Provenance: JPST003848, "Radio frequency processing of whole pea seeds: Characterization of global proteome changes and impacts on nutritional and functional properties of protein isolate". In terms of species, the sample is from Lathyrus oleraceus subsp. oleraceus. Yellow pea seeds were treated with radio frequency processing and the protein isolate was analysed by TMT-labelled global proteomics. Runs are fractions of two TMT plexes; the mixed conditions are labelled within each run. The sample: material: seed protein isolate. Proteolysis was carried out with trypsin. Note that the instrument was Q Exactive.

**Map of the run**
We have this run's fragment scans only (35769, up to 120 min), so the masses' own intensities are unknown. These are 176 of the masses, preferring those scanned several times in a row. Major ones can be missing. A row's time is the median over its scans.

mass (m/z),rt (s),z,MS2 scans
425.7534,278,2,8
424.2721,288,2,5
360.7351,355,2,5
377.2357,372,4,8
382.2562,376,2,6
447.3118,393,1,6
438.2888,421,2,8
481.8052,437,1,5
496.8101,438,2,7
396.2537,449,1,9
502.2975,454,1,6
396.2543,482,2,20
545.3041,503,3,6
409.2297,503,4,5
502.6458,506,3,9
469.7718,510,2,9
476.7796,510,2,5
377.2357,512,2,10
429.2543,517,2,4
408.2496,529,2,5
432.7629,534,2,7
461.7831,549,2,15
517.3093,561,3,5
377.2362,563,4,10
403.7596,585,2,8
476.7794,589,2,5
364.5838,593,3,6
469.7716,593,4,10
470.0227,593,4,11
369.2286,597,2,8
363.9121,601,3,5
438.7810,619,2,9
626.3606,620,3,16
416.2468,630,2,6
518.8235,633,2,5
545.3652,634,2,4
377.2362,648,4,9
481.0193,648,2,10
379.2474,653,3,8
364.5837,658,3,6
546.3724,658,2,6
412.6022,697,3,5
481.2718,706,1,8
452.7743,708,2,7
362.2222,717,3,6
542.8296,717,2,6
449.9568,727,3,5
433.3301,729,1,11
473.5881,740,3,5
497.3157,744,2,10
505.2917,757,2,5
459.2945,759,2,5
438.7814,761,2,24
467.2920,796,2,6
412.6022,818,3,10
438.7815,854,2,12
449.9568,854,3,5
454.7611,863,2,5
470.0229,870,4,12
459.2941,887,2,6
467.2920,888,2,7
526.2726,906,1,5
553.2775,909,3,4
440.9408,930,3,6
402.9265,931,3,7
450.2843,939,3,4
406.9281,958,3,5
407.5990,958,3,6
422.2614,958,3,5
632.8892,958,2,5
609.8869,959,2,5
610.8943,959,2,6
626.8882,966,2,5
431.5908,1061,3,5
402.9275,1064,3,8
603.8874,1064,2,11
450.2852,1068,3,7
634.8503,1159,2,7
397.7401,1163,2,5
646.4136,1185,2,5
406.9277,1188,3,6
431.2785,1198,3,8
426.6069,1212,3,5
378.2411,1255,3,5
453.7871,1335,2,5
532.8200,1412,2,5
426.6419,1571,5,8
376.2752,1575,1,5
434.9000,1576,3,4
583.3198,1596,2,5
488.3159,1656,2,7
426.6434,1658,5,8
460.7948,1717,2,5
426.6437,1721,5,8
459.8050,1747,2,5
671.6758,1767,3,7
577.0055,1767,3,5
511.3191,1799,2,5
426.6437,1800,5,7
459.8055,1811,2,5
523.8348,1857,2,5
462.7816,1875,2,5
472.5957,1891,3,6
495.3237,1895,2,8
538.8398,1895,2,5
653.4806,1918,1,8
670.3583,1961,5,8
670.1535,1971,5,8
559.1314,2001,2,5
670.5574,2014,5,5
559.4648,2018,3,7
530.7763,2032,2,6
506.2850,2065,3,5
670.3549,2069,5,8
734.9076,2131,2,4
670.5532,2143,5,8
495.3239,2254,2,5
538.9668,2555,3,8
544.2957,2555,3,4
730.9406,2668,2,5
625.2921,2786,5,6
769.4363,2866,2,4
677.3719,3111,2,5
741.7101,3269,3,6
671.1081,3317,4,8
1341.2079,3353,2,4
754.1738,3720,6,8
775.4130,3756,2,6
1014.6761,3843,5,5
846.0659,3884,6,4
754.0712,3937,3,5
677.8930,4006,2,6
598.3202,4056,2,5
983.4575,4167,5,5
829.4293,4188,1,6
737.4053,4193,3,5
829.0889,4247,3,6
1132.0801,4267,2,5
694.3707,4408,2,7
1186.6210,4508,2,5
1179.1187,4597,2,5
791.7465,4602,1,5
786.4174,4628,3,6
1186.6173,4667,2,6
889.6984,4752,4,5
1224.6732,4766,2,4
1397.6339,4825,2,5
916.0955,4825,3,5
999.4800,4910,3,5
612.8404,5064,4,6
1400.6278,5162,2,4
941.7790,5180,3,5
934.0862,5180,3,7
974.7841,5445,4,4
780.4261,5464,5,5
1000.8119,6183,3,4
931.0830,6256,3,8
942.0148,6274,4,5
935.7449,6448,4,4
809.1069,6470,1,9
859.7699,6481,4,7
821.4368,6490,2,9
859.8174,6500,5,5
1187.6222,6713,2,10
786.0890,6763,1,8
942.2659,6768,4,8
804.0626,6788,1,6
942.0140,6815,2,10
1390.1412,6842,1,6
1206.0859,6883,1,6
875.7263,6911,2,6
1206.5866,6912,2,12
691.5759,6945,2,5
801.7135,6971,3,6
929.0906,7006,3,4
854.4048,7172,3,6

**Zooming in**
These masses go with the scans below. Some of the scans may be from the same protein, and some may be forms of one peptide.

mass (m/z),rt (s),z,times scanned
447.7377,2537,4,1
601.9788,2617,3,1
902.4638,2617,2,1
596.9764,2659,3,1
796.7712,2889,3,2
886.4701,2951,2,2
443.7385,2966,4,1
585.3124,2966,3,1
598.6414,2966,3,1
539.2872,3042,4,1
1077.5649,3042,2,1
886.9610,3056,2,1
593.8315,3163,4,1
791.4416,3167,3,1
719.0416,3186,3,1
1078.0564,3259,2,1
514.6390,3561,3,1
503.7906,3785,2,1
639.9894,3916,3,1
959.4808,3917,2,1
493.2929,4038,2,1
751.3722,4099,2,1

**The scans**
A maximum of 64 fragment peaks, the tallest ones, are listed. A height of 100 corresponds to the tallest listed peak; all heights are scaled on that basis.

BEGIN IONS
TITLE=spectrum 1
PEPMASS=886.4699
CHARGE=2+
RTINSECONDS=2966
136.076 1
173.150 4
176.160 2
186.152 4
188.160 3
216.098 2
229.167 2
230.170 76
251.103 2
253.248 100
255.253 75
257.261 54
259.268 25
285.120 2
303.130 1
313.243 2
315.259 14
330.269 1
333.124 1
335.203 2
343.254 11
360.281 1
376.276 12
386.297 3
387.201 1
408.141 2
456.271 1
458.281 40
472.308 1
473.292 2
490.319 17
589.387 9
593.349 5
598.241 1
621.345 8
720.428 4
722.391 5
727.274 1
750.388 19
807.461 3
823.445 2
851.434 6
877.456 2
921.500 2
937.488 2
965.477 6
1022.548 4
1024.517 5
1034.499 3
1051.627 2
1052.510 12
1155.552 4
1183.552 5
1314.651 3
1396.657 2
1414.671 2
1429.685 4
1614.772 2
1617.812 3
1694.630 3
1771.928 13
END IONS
Peak annotations:
imm(Y)	136.076
tag ion	230.170
internal TNS-H2O	285.120
internal TNS	303.130
a1	315.259
internal NSM	333.124
b1	343.254
y1	376.276
internal DYE	408.141
b2	458.281
y2-H2O	472.308
y2-NH3	473.292
y2	490.319
y3	589.387
a3	593.349
b3	621.345
y4	720.428
a4	722.391
b4	750.388
y5	807.461
a5	823.445
b5	851.434
prec-H2O^2	877.456
y6	921.500
a6	937.488
b6	965.477
y7	1022.548
a7	1024.517
b7-H2O	1034.499
b7	1052.510
a8	1155.552
b8	1183.552
y9	1314.651
b10	1396.657
y10	1429.685
prec	1771.928
Possible peptides:
  (tmt)-IDYETNSMVNK(tmt) (almost certain)
Source protein: Albumin-2 (P08688)

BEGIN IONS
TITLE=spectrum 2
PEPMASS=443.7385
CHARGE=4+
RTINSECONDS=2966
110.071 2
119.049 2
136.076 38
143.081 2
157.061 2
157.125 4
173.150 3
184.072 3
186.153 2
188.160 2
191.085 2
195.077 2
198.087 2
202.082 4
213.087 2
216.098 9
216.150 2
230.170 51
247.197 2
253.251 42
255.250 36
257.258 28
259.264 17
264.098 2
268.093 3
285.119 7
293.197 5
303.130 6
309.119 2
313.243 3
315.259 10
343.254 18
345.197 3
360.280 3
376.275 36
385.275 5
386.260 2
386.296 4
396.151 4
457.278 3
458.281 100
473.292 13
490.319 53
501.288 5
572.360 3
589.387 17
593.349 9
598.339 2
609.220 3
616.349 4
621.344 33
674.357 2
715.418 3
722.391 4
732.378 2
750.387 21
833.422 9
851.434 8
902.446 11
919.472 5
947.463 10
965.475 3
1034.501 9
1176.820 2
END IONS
Same neutral mass as scan 1, in a different charge state and at about the same time. Shared peaks include scan 1's b2, b3, b4, b5, b6, y1, y2 and y3.
Peak annotations:
imm(Y)	136.076
internal NS-H2O	184.072
internal TN-H2O	198.087
internal NS	202.082
internal TN	216.098
tag ion	230.170
internal TNS-H2O	285.119
internal TNS	303.130
a1	315.259
b1	343.254
y1	376.275
b2	458.281
y2-NH3	473.292
y2	490.319
y3-NH3	572.360
y3	589.387
a3	593.349
b3	621.344
a4	722.391
b4-H2O	732.378
b4	750.387
b5-H2O	833.422
b5	851.434
b6-H2O	947.463
b6	965.475
b7-H2O	1034.501
Possible peptides:
  (tmt)-IDYETNSMVNK(tmt) (almost certain)
Source protein: Albumin-2 (P08688)

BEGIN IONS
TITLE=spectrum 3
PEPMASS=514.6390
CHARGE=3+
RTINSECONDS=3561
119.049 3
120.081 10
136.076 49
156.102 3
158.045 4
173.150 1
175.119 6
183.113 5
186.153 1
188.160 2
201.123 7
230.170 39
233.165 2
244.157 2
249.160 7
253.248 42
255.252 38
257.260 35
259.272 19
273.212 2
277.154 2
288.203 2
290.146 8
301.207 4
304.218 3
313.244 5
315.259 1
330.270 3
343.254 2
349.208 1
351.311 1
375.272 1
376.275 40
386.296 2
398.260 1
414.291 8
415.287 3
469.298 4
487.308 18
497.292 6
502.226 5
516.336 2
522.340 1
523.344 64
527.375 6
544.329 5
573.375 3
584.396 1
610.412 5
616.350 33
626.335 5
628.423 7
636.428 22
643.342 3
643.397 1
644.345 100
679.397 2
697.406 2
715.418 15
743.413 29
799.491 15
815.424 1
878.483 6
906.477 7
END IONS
Peak annotations:
imm(F)	120.081
imm(Y)	136.076
tag ion	230.170
internal YL-CO	249.160
internal YL	277.154
y1	376.275
a2	487.308
b2-H2O	497.292
y2	523.344
a3	616.350
b3-H2O	626.335
y3	636.428
b3	644.345
a4	715.418
b4	743.413
y4	799.491
a5	878.483
b5	906.477
Possible peptides:
  (tmt)-GK(succ)EVYLFK(tmt) (less likely)
Source protein: Albumin-2 (P08688), if the peptide is right

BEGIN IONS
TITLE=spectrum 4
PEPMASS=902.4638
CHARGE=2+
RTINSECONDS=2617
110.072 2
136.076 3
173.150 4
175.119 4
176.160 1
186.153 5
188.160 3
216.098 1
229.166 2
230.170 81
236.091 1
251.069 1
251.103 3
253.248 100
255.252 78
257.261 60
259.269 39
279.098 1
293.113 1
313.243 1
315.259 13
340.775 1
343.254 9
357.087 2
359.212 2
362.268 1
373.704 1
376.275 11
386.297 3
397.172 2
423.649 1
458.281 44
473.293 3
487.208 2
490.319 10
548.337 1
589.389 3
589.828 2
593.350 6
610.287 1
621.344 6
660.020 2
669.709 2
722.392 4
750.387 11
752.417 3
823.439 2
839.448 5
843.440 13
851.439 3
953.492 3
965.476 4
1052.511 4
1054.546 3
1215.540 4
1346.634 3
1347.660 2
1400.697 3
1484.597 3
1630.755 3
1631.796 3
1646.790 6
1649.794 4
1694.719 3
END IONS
Compared with scan 1, this peptide measures about 31.99 Da heavier. Recurring here: that scan's b3, b4, b5, b6, b7, y1, y2 and y3. Shifted by that mass: that scan's b8 to 1215.540, y4 to 752.417, y5 to 839.448, y6 to 953.492, y7 to 1054.546.
Peak annotations:
imm(Y)	136.076
tag ion	230.170
a1	315.259
b1	343.254
y1	376.275
b2	458.281
y2-NH3	473.293
y2	490.319
y3	589.389
a3	593.350
b3	621.344
a4	722.392
b4	750.387
y4	752.417
a5	823.439
y5	839.448
b5	851.439
y6	953.492
b6	965.476
b7	1052.511
y7	1054.546
b8	1215.540
y9	1346.634
Possible peptides:
  (tmt)-IDYETNSM(diox)VNK(tmt) (highly likely)
Source protein: Albumin-2 (P08688)

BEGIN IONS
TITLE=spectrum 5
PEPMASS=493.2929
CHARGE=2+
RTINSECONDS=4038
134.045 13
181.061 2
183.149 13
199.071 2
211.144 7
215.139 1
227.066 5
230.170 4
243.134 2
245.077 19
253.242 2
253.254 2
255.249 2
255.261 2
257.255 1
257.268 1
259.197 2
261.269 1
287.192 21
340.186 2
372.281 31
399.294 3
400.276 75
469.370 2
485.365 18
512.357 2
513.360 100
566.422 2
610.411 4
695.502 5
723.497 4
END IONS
Peak annotations:
y1	134.045
internal IP-CO	183.149
internal IP	211.144
internal LE-CO	215.139
tag ion	230.170
internal LE	243.134
y2-H2O	245.077
a1	259.197
b1	287.192
internal PLE	340.186
a2	372.281
b2	400.276
a3	485.365
b3	513.360
b4	610.411
a5	695.502
b5	723.497
Possible peptides:
  (tmt)-GIIPLEN(deam) (almost certain)
Source protein: Albumin-2 (P08688)

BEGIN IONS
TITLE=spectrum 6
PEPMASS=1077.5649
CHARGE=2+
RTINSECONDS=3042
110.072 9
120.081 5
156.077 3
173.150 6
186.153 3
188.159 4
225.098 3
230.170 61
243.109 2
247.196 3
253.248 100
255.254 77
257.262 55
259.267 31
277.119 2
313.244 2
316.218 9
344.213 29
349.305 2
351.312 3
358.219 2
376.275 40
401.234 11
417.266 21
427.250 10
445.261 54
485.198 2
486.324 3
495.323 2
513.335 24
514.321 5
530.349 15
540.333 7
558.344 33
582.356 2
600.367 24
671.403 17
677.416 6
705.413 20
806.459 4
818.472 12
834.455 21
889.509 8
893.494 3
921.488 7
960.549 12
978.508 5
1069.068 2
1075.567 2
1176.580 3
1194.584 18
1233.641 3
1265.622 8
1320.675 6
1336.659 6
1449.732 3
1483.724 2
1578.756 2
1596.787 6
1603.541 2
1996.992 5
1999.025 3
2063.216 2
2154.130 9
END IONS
Peak annotations:
imm(H)	110.072
imm(F)	120.081
internal SH	225.098
tag ion	230.170
internal FE	277.119
a1	316.218
b1	344.213
y1	376.275
a2	417.266
b2-H2O	427.250
b2	445.261
y2-H2O	495.323
y2	513.335
a3	530.349
b3-H2O	540.333
b3	558.344
y3-H2O	582.356
y3	600.367
y4	671.403
a4	677.416
b4	705.413
a5	806.459
y5	818.472
b5	834.455
y6	889.509
a6	893.494
b6	921.488
y7	960.549
b7	978.508
y8	1075.567
b9-H2O	1176.580
b9	1194.584
y10	1233.641
b10	1265.622
y11	1320.675
b11	1336.659
b12	1483.724
y13	1596.787
prec	2154.130
Possible peptides:
  (tmt)-NTIFESGTDAAFASHK(tmt) (almost certain)
Source protein: Albumin-2 (P08688)

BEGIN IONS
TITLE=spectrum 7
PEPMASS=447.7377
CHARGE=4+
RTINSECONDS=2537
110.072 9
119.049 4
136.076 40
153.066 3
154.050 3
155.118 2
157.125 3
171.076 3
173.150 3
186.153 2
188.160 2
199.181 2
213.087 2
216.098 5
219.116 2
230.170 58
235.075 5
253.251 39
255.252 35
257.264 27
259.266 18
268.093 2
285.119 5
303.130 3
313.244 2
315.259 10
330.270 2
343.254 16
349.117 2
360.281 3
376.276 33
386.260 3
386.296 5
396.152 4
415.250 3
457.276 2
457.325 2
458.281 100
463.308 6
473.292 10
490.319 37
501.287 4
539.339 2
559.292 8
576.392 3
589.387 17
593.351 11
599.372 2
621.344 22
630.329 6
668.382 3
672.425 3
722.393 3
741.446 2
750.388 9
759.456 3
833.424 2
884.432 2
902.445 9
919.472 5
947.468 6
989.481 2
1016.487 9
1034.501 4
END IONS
Compared with scan 1, the neutral mass is about 16.00 Da heavier. The peaks in common include scan 1's b1, b2, b3, b4, y1, y2 and y3.
Peak annotations:
imm(Y)	136.076
internal TN	216.098
tag ion	230.170
internal SM(ox)	235.075
internal TNS-H2O	285.119
internal TNS	303.130
a1	315.259
b1	343.254
internal NSM(ox)	349.117
y1	376.276
b2	458.281
y2-NH3	473.292
y2	490.319
y3	589.387
a3	593.351
b3	621.344
y4-CH4SO	672.425
a4	722.393
b4	750.388
y5-CH4SO	759.456
b5-H2O	833.424
b6-H2O	947.468
b7-H2O	1034.501
Possible peptides:
  (tmt)-IDYETNSM(ox)VNK(tmt) (almost certain)
Source protein: Albumin-2 (P08688)

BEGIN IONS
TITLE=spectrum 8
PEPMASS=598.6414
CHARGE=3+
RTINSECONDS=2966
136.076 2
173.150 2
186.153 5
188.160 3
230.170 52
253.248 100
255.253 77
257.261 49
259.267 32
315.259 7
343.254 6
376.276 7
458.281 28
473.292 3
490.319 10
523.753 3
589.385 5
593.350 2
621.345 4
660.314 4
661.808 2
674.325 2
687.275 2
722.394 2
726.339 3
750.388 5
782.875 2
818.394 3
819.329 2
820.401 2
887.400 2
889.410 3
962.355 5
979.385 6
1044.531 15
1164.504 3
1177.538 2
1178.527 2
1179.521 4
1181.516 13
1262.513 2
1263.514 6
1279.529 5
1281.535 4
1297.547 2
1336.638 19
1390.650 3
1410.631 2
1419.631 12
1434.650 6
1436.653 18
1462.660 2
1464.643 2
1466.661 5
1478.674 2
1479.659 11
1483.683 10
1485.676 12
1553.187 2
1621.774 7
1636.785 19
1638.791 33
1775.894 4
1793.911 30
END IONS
Peak annotations: nothing assigned
Possible peptides: no confident match

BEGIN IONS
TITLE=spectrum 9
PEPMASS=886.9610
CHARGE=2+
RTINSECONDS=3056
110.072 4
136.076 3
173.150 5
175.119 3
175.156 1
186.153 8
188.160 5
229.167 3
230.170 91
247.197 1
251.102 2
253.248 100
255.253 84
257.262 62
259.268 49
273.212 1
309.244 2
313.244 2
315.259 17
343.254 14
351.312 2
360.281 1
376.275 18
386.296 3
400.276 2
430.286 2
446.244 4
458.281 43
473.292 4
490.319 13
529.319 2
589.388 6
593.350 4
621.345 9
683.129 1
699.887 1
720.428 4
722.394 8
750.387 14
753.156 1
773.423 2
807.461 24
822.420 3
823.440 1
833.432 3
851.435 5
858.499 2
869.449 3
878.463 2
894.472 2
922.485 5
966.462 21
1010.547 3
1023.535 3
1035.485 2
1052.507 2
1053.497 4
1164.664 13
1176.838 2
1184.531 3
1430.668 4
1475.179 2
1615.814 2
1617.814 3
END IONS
Against scan 1, the neutral mass is about 0.98 Da heavier. The peaks in common include scan 1's b3, b4, b5, y1, y2, y3, y4 and y5. Shifted by that mass: scan 1's b6 to 966.462, b7 to 1053.497, b8 to 1184.531, y6 to 922.485, y7 to 1023.535.
Peak annotations:
imm(Y)	136.076
tag ion	230.170
a1	315.259
b1	343.254
y1	376.275
a2	430.286
b2	458.281
y2-NH3	473.292
y2	490.319
y3	589.388
a3	593.350
b3	621.345
y4	720.428
a4	722.394
b4	750.387
y5	807.461
a5	823.440
b5-H2O	833.432
b5	851.435
y6	922.485
b6	966.462
y7	1023.535
b7-H2O	1035.485
b7	1053.497
b8	1184.531
y10	1430.668
Possible peptides:
  (tmt)-IDYETN(deam)SMVNK(tmt) (almost certain)
Source protein: Albumin-2 (P08688)

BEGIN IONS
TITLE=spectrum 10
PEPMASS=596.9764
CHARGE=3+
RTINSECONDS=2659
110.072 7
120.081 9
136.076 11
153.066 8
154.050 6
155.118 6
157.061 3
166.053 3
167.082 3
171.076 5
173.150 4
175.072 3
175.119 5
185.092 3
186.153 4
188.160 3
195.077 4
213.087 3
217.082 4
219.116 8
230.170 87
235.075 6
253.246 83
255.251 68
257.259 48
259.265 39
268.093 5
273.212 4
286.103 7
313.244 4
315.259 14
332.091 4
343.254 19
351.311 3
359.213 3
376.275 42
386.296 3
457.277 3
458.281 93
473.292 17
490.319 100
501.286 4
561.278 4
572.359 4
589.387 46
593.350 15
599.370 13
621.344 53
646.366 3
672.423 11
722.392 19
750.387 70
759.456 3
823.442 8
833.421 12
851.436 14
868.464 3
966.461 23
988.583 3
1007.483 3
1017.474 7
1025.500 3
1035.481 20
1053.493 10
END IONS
Relative to scan 7, the neutral mass is about 0.99 Da heavier. Shared peaks include scan 7's b1, b2, b3, b4, y1, y2 and y3.
Peak annotations:
imm(Y)	136.076
internal TN(deam)	217.082
tag ion	230.170
internal SM(ox)	235.075
a1	315.259
b1	343.254
y1	376.275
b2	458.281
y2-NH3	473.292
y2	490.319
y3-NH3	572.359
y3	589.387
a3	593.350
b3	621.344
y4-CH4SO	672.423
a4	722.392
b4	750.387
y5-CH4SO	759.456
a5	823.442
b5-H2O	833.421
b5	851.436
b6	966.461
a7	1025.500
b7-H2O	1035.481
b7	1053.493
Possible peptides:
  (tmt)-IDYETN(deam)SM(ox)VNK(tmt) (almost certain)
Source protein: Albumin-2 (P08688)

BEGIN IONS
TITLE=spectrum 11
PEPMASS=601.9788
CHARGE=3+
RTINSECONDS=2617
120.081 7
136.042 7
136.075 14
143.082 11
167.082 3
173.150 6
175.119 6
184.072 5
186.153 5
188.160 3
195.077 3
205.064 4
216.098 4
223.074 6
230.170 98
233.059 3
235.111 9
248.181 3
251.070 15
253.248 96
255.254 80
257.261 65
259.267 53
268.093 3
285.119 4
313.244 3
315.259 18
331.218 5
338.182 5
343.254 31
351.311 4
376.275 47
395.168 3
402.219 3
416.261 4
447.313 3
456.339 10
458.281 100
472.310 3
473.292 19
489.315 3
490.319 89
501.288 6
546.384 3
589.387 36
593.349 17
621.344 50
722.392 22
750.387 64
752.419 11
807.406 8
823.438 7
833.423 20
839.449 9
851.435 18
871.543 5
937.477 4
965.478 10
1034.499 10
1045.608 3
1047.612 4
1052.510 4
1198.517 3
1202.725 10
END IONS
Same neutral mass as scan 4, in a different charge state and at about the same time. The peaks in common include scan 4's b5, b6, b7, y1, y2, y3, y4 and y5.
Peak annotations:
imm(Y)	136.075
internal TN	216.098
internal SM(diox)-CO	223.074
tag ion	230.170
internal SM(diox)-H2O	233.059
internal SM(diox)	251.070
a1	315.259
b1	343.254
y1	376.275
b2	458.281
y2-H2O	472.310
y2-NH3	473.292
y2	490.319
y3	589.387
a3	593.349
b3	621.344
a4	722.392
b4	750.387
y4	752.419
a5	823.438
b5-H2O	833.423
y5	839.449
b5	851.435
a6	937.477
b6	965.478
b7-H2O	1034.499
b7	1052.510
b8-NH3	1198.517
Possible peptides:
  (tmt)-IDYETNSM(diox)VNK(tmt) (highly likely)
Source protein: Albumin-2 (P08688)

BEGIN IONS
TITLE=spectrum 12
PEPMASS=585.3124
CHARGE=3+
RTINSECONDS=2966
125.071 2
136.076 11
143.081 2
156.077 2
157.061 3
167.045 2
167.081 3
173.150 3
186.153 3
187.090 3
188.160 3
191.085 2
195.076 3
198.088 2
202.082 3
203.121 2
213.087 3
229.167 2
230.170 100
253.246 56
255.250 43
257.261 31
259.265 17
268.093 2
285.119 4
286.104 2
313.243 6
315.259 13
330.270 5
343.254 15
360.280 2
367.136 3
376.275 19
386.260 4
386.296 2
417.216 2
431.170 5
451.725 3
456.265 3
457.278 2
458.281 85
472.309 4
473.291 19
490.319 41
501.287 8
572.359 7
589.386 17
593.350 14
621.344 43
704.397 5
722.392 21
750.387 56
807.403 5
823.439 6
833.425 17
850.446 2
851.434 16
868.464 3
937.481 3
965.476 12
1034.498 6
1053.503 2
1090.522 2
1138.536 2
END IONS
Peak annotations: nothing assigned
Possible peptides: no peptide assigned

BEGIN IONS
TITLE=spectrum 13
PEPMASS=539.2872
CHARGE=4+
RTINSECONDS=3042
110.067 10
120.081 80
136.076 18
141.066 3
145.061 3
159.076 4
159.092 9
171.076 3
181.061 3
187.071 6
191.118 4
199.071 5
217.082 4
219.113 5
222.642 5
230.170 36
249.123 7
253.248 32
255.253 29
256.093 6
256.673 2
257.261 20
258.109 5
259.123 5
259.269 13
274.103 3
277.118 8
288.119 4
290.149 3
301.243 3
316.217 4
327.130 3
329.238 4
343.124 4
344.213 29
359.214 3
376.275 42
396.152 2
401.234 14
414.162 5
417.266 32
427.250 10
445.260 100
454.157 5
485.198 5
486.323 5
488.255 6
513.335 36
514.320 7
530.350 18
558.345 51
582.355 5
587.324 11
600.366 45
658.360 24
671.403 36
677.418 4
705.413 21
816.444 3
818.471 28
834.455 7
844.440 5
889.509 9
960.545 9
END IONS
Same neutral mass as scan 6, at another charge and at about the same time. The peaks in common include scan 6's b5, y1, y2, y3, y4, y5, y6 and y7.
Peak annotations:
imm(F)	120.081
internal GT-H2O	141.066
internal SG	145.061
internal GT	159.076
internal DA	187.071
internal AF-CO	191.118
internal ES-H2O	199.071
internal ES	217.082
internal AF	219.113
tag ion	230.170
internal FE-CO	249.123
internal ESG-H2O	256.093
internal DAA	258.109
internal ESG	274.103
internal FE	277.118
internal TDA	288.119
internal AAF	290.149
a1	316.217
b1	344.213
y1	376.275
a2	417.266
b2-H2O	427.250
b2	445.260
y2	513.335
a3	530.350
b3	558.345
y3-H2O	582.355
y3	600.366
y4	671.403
a4	677.418
b4	705.413
b5-H2O	816.444
y5	818.471
b5	834.455
y6	889.509
y7	960.545
Possible peptides:
  (tmt)-NTIFESGTDAAFASHK(tmt) (almost certain)
Source protein: Albumin-2 (P08688)

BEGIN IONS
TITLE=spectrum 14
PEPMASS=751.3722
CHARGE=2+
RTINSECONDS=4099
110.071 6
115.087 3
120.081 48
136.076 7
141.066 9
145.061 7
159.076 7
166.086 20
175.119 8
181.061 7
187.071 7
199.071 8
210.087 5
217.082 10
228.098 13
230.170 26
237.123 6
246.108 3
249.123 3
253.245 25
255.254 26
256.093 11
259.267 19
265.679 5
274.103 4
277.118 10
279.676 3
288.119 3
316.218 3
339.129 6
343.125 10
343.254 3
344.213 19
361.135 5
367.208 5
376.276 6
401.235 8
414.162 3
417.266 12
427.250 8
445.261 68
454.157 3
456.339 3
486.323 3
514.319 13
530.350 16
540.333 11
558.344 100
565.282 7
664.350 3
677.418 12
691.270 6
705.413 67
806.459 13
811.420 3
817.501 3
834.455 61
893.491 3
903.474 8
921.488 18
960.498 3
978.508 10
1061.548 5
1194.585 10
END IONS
Compared with scan 6, the neutral mass is about 652.39 Da lighter. Shared peaks include scan 6's b1, b2, b3, b4, b5, b6, b7 and b9. Moved by the same mass: scan 6's y5 to 166.086 (y1 here), y6 to 237.123 (y2 here).
Peak annotations:
imm(F)	120.081
internal GT-H2O	141.066
internal SG	145.061
internal GT	159.076
y1	166.086
internal DA	187.071
internal ES-H2O	199.071
internal ES	217.082
internal SGT-H2O	228.098
tag ion	230.170
y2	237.123
internal SGT	246.108
internal FE-CO	249.123
internal ESG-H2O	256.093
internal ESG	274.103
internal FE	277.118
internal TDA	288.119
a1	316.218
b1	344.213
internal SGTD	361.135
a2	417.266
b2-H2O	427.250
b2	445.261
a3	530.350
b3-H2O	540.333
b3	558.344
a4	677.418
b4	705.413
a5	806.459
b5	834.455
a6	893.491
b6-H2O	903.474
b6	921.488
b7-H2O	960.498
b7	978.508
b8-H2O	1061.548
b9	1194.585
Possible peptides:
  (tmt)-NTIFESGTDAAF (almost certain)
Source protein: Albumin-2 (P08688)

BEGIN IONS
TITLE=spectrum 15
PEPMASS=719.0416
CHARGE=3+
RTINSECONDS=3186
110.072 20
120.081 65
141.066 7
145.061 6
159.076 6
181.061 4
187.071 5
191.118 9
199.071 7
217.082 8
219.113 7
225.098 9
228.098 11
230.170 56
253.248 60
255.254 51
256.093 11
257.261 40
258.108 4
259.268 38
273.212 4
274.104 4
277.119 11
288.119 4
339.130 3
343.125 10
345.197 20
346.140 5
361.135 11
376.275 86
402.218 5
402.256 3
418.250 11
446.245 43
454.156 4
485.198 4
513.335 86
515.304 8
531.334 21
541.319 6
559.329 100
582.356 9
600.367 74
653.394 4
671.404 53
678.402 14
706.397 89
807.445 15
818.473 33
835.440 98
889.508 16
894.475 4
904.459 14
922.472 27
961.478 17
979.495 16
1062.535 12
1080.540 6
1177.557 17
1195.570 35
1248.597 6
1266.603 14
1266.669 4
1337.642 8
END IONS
Relative to scan 13, the neutral mass is about 0.98 Da heavier. The peaks in common include scan 13's y1, y2, y3, y4, y5 and y6. Shifted by that mass: scan 13's b1 to 345.197, b2 to 446.245, b3 to 559.329, b4 to 706.397, b5 to 835.440.
Peak annotations:
imm(H)	110.072
imm(F)	120.081
internal GT-H2O	141.066
internal SG	145.061
internal GT	159.076
internal DA	187.071
internal AF-CO	191.118
internal ES-H2O	199.071
internal ES	217.082
internal AF	219.113
internal SH	225.098
tag ion	230.170
internal ESG-H2O	256.093
internal DAA	258.108
internal ESG	274.104
internal FE	277.119
internal TDA	288.119
b1	345.197
internal SGTD	361.135
y1	376.275
a2	418.250
b2	446.245
y2	513.335
a3	531.334
b3-H2O	541.319
b3	559.329
y3-H2O	582.356
y3	600.367
y4-H2O	653.394
y4	671.404
a4	678.402
b4	706.397
a5	807.445
y5	818.473
b5	835.440
y6	889.508
a6	894.475
b6-H2O	904.459
b6	922.472
b7-H2O	961.478
b7	979.495
b8-H2O	1062.535
b8	1080.540
b9-H2O	1177.557
b9	1195.570
b10-H2O	1248.597
b10	1266.603
b11	1337.642
Possible peptides:
  (tmt)-N(deam)TIFESGTDAAFASHK(tmt) (almost certain)
Source protein: Albumin-2 (P08688)

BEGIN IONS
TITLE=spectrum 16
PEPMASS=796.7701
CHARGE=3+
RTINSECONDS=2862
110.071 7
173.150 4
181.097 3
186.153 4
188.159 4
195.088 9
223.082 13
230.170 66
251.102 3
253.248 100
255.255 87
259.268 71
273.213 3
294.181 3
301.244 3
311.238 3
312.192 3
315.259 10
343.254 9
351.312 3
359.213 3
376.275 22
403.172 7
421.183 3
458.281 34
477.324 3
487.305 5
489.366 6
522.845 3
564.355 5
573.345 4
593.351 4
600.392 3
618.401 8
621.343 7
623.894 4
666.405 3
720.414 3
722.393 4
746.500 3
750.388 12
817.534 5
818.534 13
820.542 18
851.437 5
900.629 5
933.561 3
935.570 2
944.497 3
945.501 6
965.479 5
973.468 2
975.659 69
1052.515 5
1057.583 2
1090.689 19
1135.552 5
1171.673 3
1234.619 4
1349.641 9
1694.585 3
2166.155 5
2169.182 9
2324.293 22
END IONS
Compared with scan 10, this peptide measures about 599.38 Da heavier. Shared peaks include that scan's b1, b2, b3, b4, b5 and y1.
Peak annotations:
tag ion	230.170
a1	315.259
b1	343.254
y1	376.275
b2	458.281
a3	593.351
y3-H2O	600.392
y3	618.401
b3	621.343
a4	722.393
b4	750.388
b5	851.437
b6	965.479
y4	975.659
b7	1052.515
y5	1090.689
b8-CH4SO	1135.552
b9-CH4SO	1234.619
b10-CH4SO	1349.641
Possible peptides:
  (tmt)-IDYETNSM(ox)VN(deam)K(tmt)EIK(tmt) (highly likely)
Source protein: Albumin-2 (P08688)

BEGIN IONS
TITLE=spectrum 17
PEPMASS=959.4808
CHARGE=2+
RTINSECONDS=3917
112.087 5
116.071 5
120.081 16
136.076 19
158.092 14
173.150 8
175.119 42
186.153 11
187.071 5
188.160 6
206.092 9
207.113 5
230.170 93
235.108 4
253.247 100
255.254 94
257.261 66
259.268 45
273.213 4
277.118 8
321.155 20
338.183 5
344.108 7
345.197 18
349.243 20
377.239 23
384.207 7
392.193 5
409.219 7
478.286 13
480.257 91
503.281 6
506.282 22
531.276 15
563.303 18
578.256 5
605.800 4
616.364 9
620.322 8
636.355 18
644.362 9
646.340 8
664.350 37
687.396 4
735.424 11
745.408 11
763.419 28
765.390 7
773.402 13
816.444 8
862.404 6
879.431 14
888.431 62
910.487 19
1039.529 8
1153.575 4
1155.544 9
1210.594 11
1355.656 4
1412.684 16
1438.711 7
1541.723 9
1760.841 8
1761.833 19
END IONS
Peak annotations:
imm(R-NH3)	112.087
imm(F)	120.081
imm(Y)	136.076
y1-NH3	158.092
y1	175.119
internal EG	187.071
internal AY-CO	207.113
tag ion	230.170
internal AY	235.108
internal FE	277.118
y2-NH3	321.155
y2	338.183
a1	349.243
b1	377.239
y3-NH3	392.193
y3	409.219
a2	478.286
y4	480.257
b2	506.282
b3	563.303
y5-NH3	578.256
a4	636.355
b4-H2O	646.340
b4	664.350
a5	735.424
b5-H2O	745.408
b5	763.419
y7	765.390
y8-NH3	862.404
y8	879.431
b6	910.487
b7	1039.529
b8	1153.575
y10	1155.544
b9	1210.594
y12	1355.656
y13	1412.684
b11	1438.711
y14	1541.723
Possible peptides:
  (tmt)-FEGTVFENGIDAAYR (almost certain)
Source protein: Albumin-2 (P08688)

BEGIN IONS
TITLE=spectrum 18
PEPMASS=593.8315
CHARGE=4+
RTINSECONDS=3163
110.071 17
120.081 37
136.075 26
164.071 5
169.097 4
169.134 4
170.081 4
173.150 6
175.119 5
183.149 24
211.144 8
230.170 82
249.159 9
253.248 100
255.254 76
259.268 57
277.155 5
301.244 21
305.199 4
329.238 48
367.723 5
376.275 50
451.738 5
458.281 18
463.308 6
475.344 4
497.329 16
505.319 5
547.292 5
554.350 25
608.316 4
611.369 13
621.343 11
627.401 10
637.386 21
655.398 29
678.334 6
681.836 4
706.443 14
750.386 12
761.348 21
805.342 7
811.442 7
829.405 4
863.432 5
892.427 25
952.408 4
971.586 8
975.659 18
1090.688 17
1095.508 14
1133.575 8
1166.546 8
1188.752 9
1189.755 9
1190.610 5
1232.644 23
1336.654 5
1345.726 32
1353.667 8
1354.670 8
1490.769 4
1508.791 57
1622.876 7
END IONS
Relative to scan 16, this peptide measures about 15.99 Da lighter. The peaks in common include that scan's b2, b3, b4, y1, y4 and y5.
Peak annotations:
imm(Y)	136.075
tag ion	230.170
y1	376.275
b2	458.281
b3	621.343
b4	750.386
y4	975.659
y5	1090.688
y6	1189.755
Possible peptides:
  (tmt)-IDYETNSMVN(deam)K(tmt)EIK(tmt) (more likely than not)
Source protein: Albumin-2 (P08688), if the peptide is right

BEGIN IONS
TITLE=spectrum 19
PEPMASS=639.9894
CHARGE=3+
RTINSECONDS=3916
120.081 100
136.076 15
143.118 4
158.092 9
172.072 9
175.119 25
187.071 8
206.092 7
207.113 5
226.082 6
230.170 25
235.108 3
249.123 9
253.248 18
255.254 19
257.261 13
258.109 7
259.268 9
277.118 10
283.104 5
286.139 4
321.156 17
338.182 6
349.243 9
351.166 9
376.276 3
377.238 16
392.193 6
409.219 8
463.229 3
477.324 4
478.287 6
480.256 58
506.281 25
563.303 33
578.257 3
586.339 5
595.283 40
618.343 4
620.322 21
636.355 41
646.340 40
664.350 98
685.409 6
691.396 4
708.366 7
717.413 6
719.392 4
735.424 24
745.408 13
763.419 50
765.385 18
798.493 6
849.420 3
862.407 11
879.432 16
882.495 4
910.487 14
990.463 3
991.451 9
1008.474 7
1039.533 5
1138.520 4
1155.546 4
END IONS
Same neutral mass as scan 17, at another charge and at about the same time. Recurring here: that scan's b7, y1, y2, y3, y4, y7, y8 and y10.
Peak annotations:
imm(F)	120.081
imm(Y)	136.076
y1-NH3	158.092
internal NG	172.072
y1	175.119
internal EG	187.071
internal AY-CO	207.113
tag ion	230.170
internal AY	235.108
internal FE-CO	249.123
internal DAA	258.109
internal FE	277.118
internal GID	286.139
y2-NH3	321.156
y2	338.182
a1	349.243
b1	377.238
y3-NH3	392.193
y3	409.219
y4-NH3	463.229
a2	478.287
y4	480.256
b2	506.281
b3	563.303
y5-NH3	578.257
y5	595.283
a4	636.355
b4-H2O	646.340
b4	664.350
y6	708.366
a5	735.424
b5-H2O	745.408
b5	763.419
y7	765.385
y8-NH3	862.407
y8	879.432
a6	882.495
b6	910.487
y9-H2O	990.463
y9-NH3	991.451
y9	1008.474
b7	1039.533
y10-NH3	1138.520
y10	1155.546
Possible peptides:
  (tmt)-FEGTVFENGIDAAYR (almost certain)
Source protein: Albumin-2 (P08688)

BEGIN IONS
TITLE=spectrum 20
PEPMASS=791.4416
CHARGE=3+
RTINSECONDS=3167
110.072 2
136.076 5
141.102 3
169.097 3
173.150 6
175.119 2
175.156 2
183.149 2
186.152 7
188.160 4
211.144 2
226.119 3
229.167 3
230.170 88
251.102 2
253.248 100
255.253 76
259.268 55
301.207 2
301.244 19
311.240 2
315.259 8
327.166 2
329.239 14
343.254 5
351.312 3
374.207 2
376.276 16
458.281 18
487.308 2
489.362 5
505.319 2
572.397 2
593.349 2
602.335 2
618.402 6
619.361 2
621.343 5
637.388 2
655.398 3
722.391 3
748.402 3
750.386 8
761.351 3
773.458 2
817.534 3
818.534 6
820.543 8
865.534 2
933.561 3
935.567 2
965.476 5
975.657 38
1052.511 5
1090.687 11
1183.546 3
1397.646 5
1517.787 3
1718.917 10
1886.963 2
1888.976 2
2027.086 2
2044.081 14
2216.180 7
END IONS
Relative to scan 16, this peptide measures about 15.99 Da lighter. The peaks in common include that scan's b3, b4, b6, b7, y1, y3, y4 and y5.
Peak annotations:
imm(Y)	136.076
tag ion	230.170
a1	315.259
b1	343.254
y1	376.276
b2	458.281
y2	489.362
a3	593.349
internal N(deam)K(tmt)E	602.335
y3	618.402
b3	621.343
a4	722.391
b4	750.386
b6	965.476
y4	975.657
b7	1052.511
y5	1090.687
b8	1183.546
b10	1397.646
Possible peptides:
  (tmt)-IDYETNSMVN(deam)K(tmt)EIK(tmt) (almost certain)
Source protein: Albumin-2 (P08688)

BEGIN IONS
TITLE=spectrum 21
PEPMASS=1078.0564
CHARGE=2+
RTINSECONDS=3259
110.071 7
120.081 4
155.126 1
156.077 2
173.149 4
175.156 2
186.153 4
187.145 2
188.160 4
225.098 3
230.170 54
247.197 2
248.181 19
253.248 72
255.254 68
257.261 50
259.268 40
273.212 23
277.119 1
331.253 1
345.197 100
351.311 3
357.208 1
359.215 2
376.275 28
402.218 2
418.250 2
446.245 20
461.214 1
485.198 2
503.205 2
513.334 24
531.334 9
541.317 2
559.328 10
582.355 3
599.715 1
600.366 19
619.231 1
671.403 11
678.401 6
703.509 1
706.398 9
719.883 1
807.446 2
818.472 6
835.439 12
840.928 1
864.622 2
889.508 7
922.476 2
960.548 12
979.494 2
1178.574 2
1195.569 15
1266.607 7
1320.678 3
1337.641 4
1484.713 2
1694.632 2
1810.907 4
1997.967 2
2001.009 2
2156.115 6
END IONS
Same neutral mass as scan 15, at another charge. Shared peaks include that scan's b10, b11, y1, y2, y3, y4, y5 and y6.
Peak annotations:
imm(H)	110.071
imm(F)	120.081
internal SH	225.098
tag ion	230.170
internal FE	277.119
b1	345.197
y1	376.275
a2	418.250
b2	446.245
y2	513.334
a3	531.334
b3-H2O	541.317
b3	559.328
y3-H2O	582.355
y3	600.366
y4	671.403
a4	678.401
b4	706.398
a5	807.446
y5	818.472
b5	835.439
y6	889.508
b6	922.476
y7	960.548
b7	979.494
b9	1195.569
b10	1266.607
y11	1320.678
b11	1337.641
b12	1484.713
y15	1810.907
Possible peptides:
  (tmt)-N(deam)TIFESGTDAAFASHK(tmt) (almost certain)
Source protein: Albumin-2 (P08688)

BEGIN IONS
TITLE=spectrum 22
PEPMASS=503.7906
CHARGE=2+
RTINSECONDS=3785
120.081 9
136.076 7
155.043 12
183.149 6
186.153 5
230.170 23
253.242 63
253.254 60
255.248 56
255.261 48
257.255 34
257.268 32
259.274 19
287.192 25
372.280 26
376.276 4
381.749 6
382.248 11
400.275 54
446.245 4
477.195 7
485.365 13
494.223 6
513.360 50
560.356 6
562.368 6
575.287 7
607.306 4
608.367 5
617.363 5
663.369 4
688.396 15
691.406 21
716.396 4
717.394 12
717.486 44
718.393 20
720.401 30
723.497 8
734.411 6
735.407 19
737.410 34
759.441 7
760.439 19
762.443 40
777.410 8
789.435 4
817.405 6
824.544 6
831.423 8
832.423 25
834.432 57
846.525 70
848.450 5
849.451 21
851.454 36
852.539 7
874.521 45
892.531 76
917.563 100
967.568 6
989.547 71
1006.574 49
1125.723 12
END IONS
Against scan 5, the neutral mass is about 21.00 Da heavier. Shared peaks include that scan's b1, b2, b3 and b5.
Peak annotations:
tag ion	230.170
b1	287.192
a2	372.280
b2	400.275
y4-NH3	477.195
a3	485.365
y4	494.223
b3	513.360
y5	607.306
b5	723.497
a6	846.525
b6	874.521
prec	1006.574
Possible peptides:
  (tmt)-GIIPLEN with a sodium ion in place of a proton (+21.982 Da) (unlocalised) (highly likely)
Source protein: Albumin-2 (P08688)

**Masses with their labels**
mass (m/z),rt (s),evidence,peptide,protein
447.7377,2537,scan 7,(tmt)-IDYETNSM(ox)VNK(tmt),Albumin-2 (P08688)
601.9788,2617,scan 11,(tmt)-IDYETNSM(diox)VNK(tmt),Albumin-2 (P08688)
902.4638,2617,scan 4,(tmt)-IDYETNSM(diox)VNK(tmt),Albumin-2 (P08688)
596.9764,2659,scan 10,(tmt)-IDYETN(deam)SM(ox)VNK(tmt),Albumin-2 (P08688)
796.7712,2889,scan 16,(tmt)-IDYETNSM(ox)VN(deam)K(tmt)EIK(tmt),Albumin-2 (P08688)
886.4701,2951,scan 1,(tmt)-IDYETNSMVNK(tmt),Albumin-2 (P08688)
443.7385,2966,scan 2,(tmt)-IDYETNSMVNK(tmt),Albumin-2 (P08688)
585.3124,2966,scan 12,unlabelled,-
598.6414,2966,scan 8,unlabelled,-
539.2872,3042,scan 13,(tmt)-NTIFESGTDAAFASHK(tmt),Albumin-2 (P08688)
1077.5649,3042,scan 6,(tmt)-NTIFESGTDAAFASHK(tmt),Albumin-2 (P08688)
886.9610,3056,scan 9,(tmt)-IDYETN(deam)SMVNK(tmt),Albumin-2 (P08688)
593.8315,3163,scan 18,(tmt)-IDYETNSMVN(deam)K(tmt)EIK(tmt) (uncertain),"Albumin-2 (P08688), if the peptide is right"
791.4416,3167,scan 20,(tmt)-IDYETNSMVN(deam)K(tmt)EIK(tmt),Albumin-2 (P08688)
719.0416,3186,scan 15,(tmt)-N(deam)TIFESGTDAAFASHK(tmt),Albumin-2 (P08688)
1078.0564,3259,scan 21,(tmt)-N(deam)TIFESGTDAAFASHK(tmt),Albumin-2 (P08688)
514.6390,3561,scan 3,(tmt)-GK(succ)EVYLFK(tmt) (only a guess),"Albumin-2 (P08688), if the peptide is right"
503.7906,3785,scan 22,(tmt)-GIIPLEN with a sodium ion in place of a proton (+21.982 Da) (unlocalised),Albumin-2 (P08688)
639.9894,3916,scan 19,(tmt)-FEGTVFENGIDAAYR,Albumin-2 (P08688)
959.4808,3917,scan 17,(tmt)-FEGTVFENGIDAAYR,Albumin-2 (P08688)
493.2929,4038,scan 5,(tmt)-GIIPLEN(deam),Albumin-2 (P08688)
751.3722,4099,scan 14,(tmt)-NTIFESGTDAAF,Albumin-2 (P08688)

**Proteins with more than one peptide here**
- Scans 1, 2, 4, 5, 6, 7, 9, 10, 11, 13, 14, 15, 16, 17, 19, 20, 21 and 22: 6 peptides of Albumin-2 (P08688). These scans cover residues 112-126, 144-157, 168-183 and 225-231 of its 231 residues. Scans 3 and 18 may belong here too.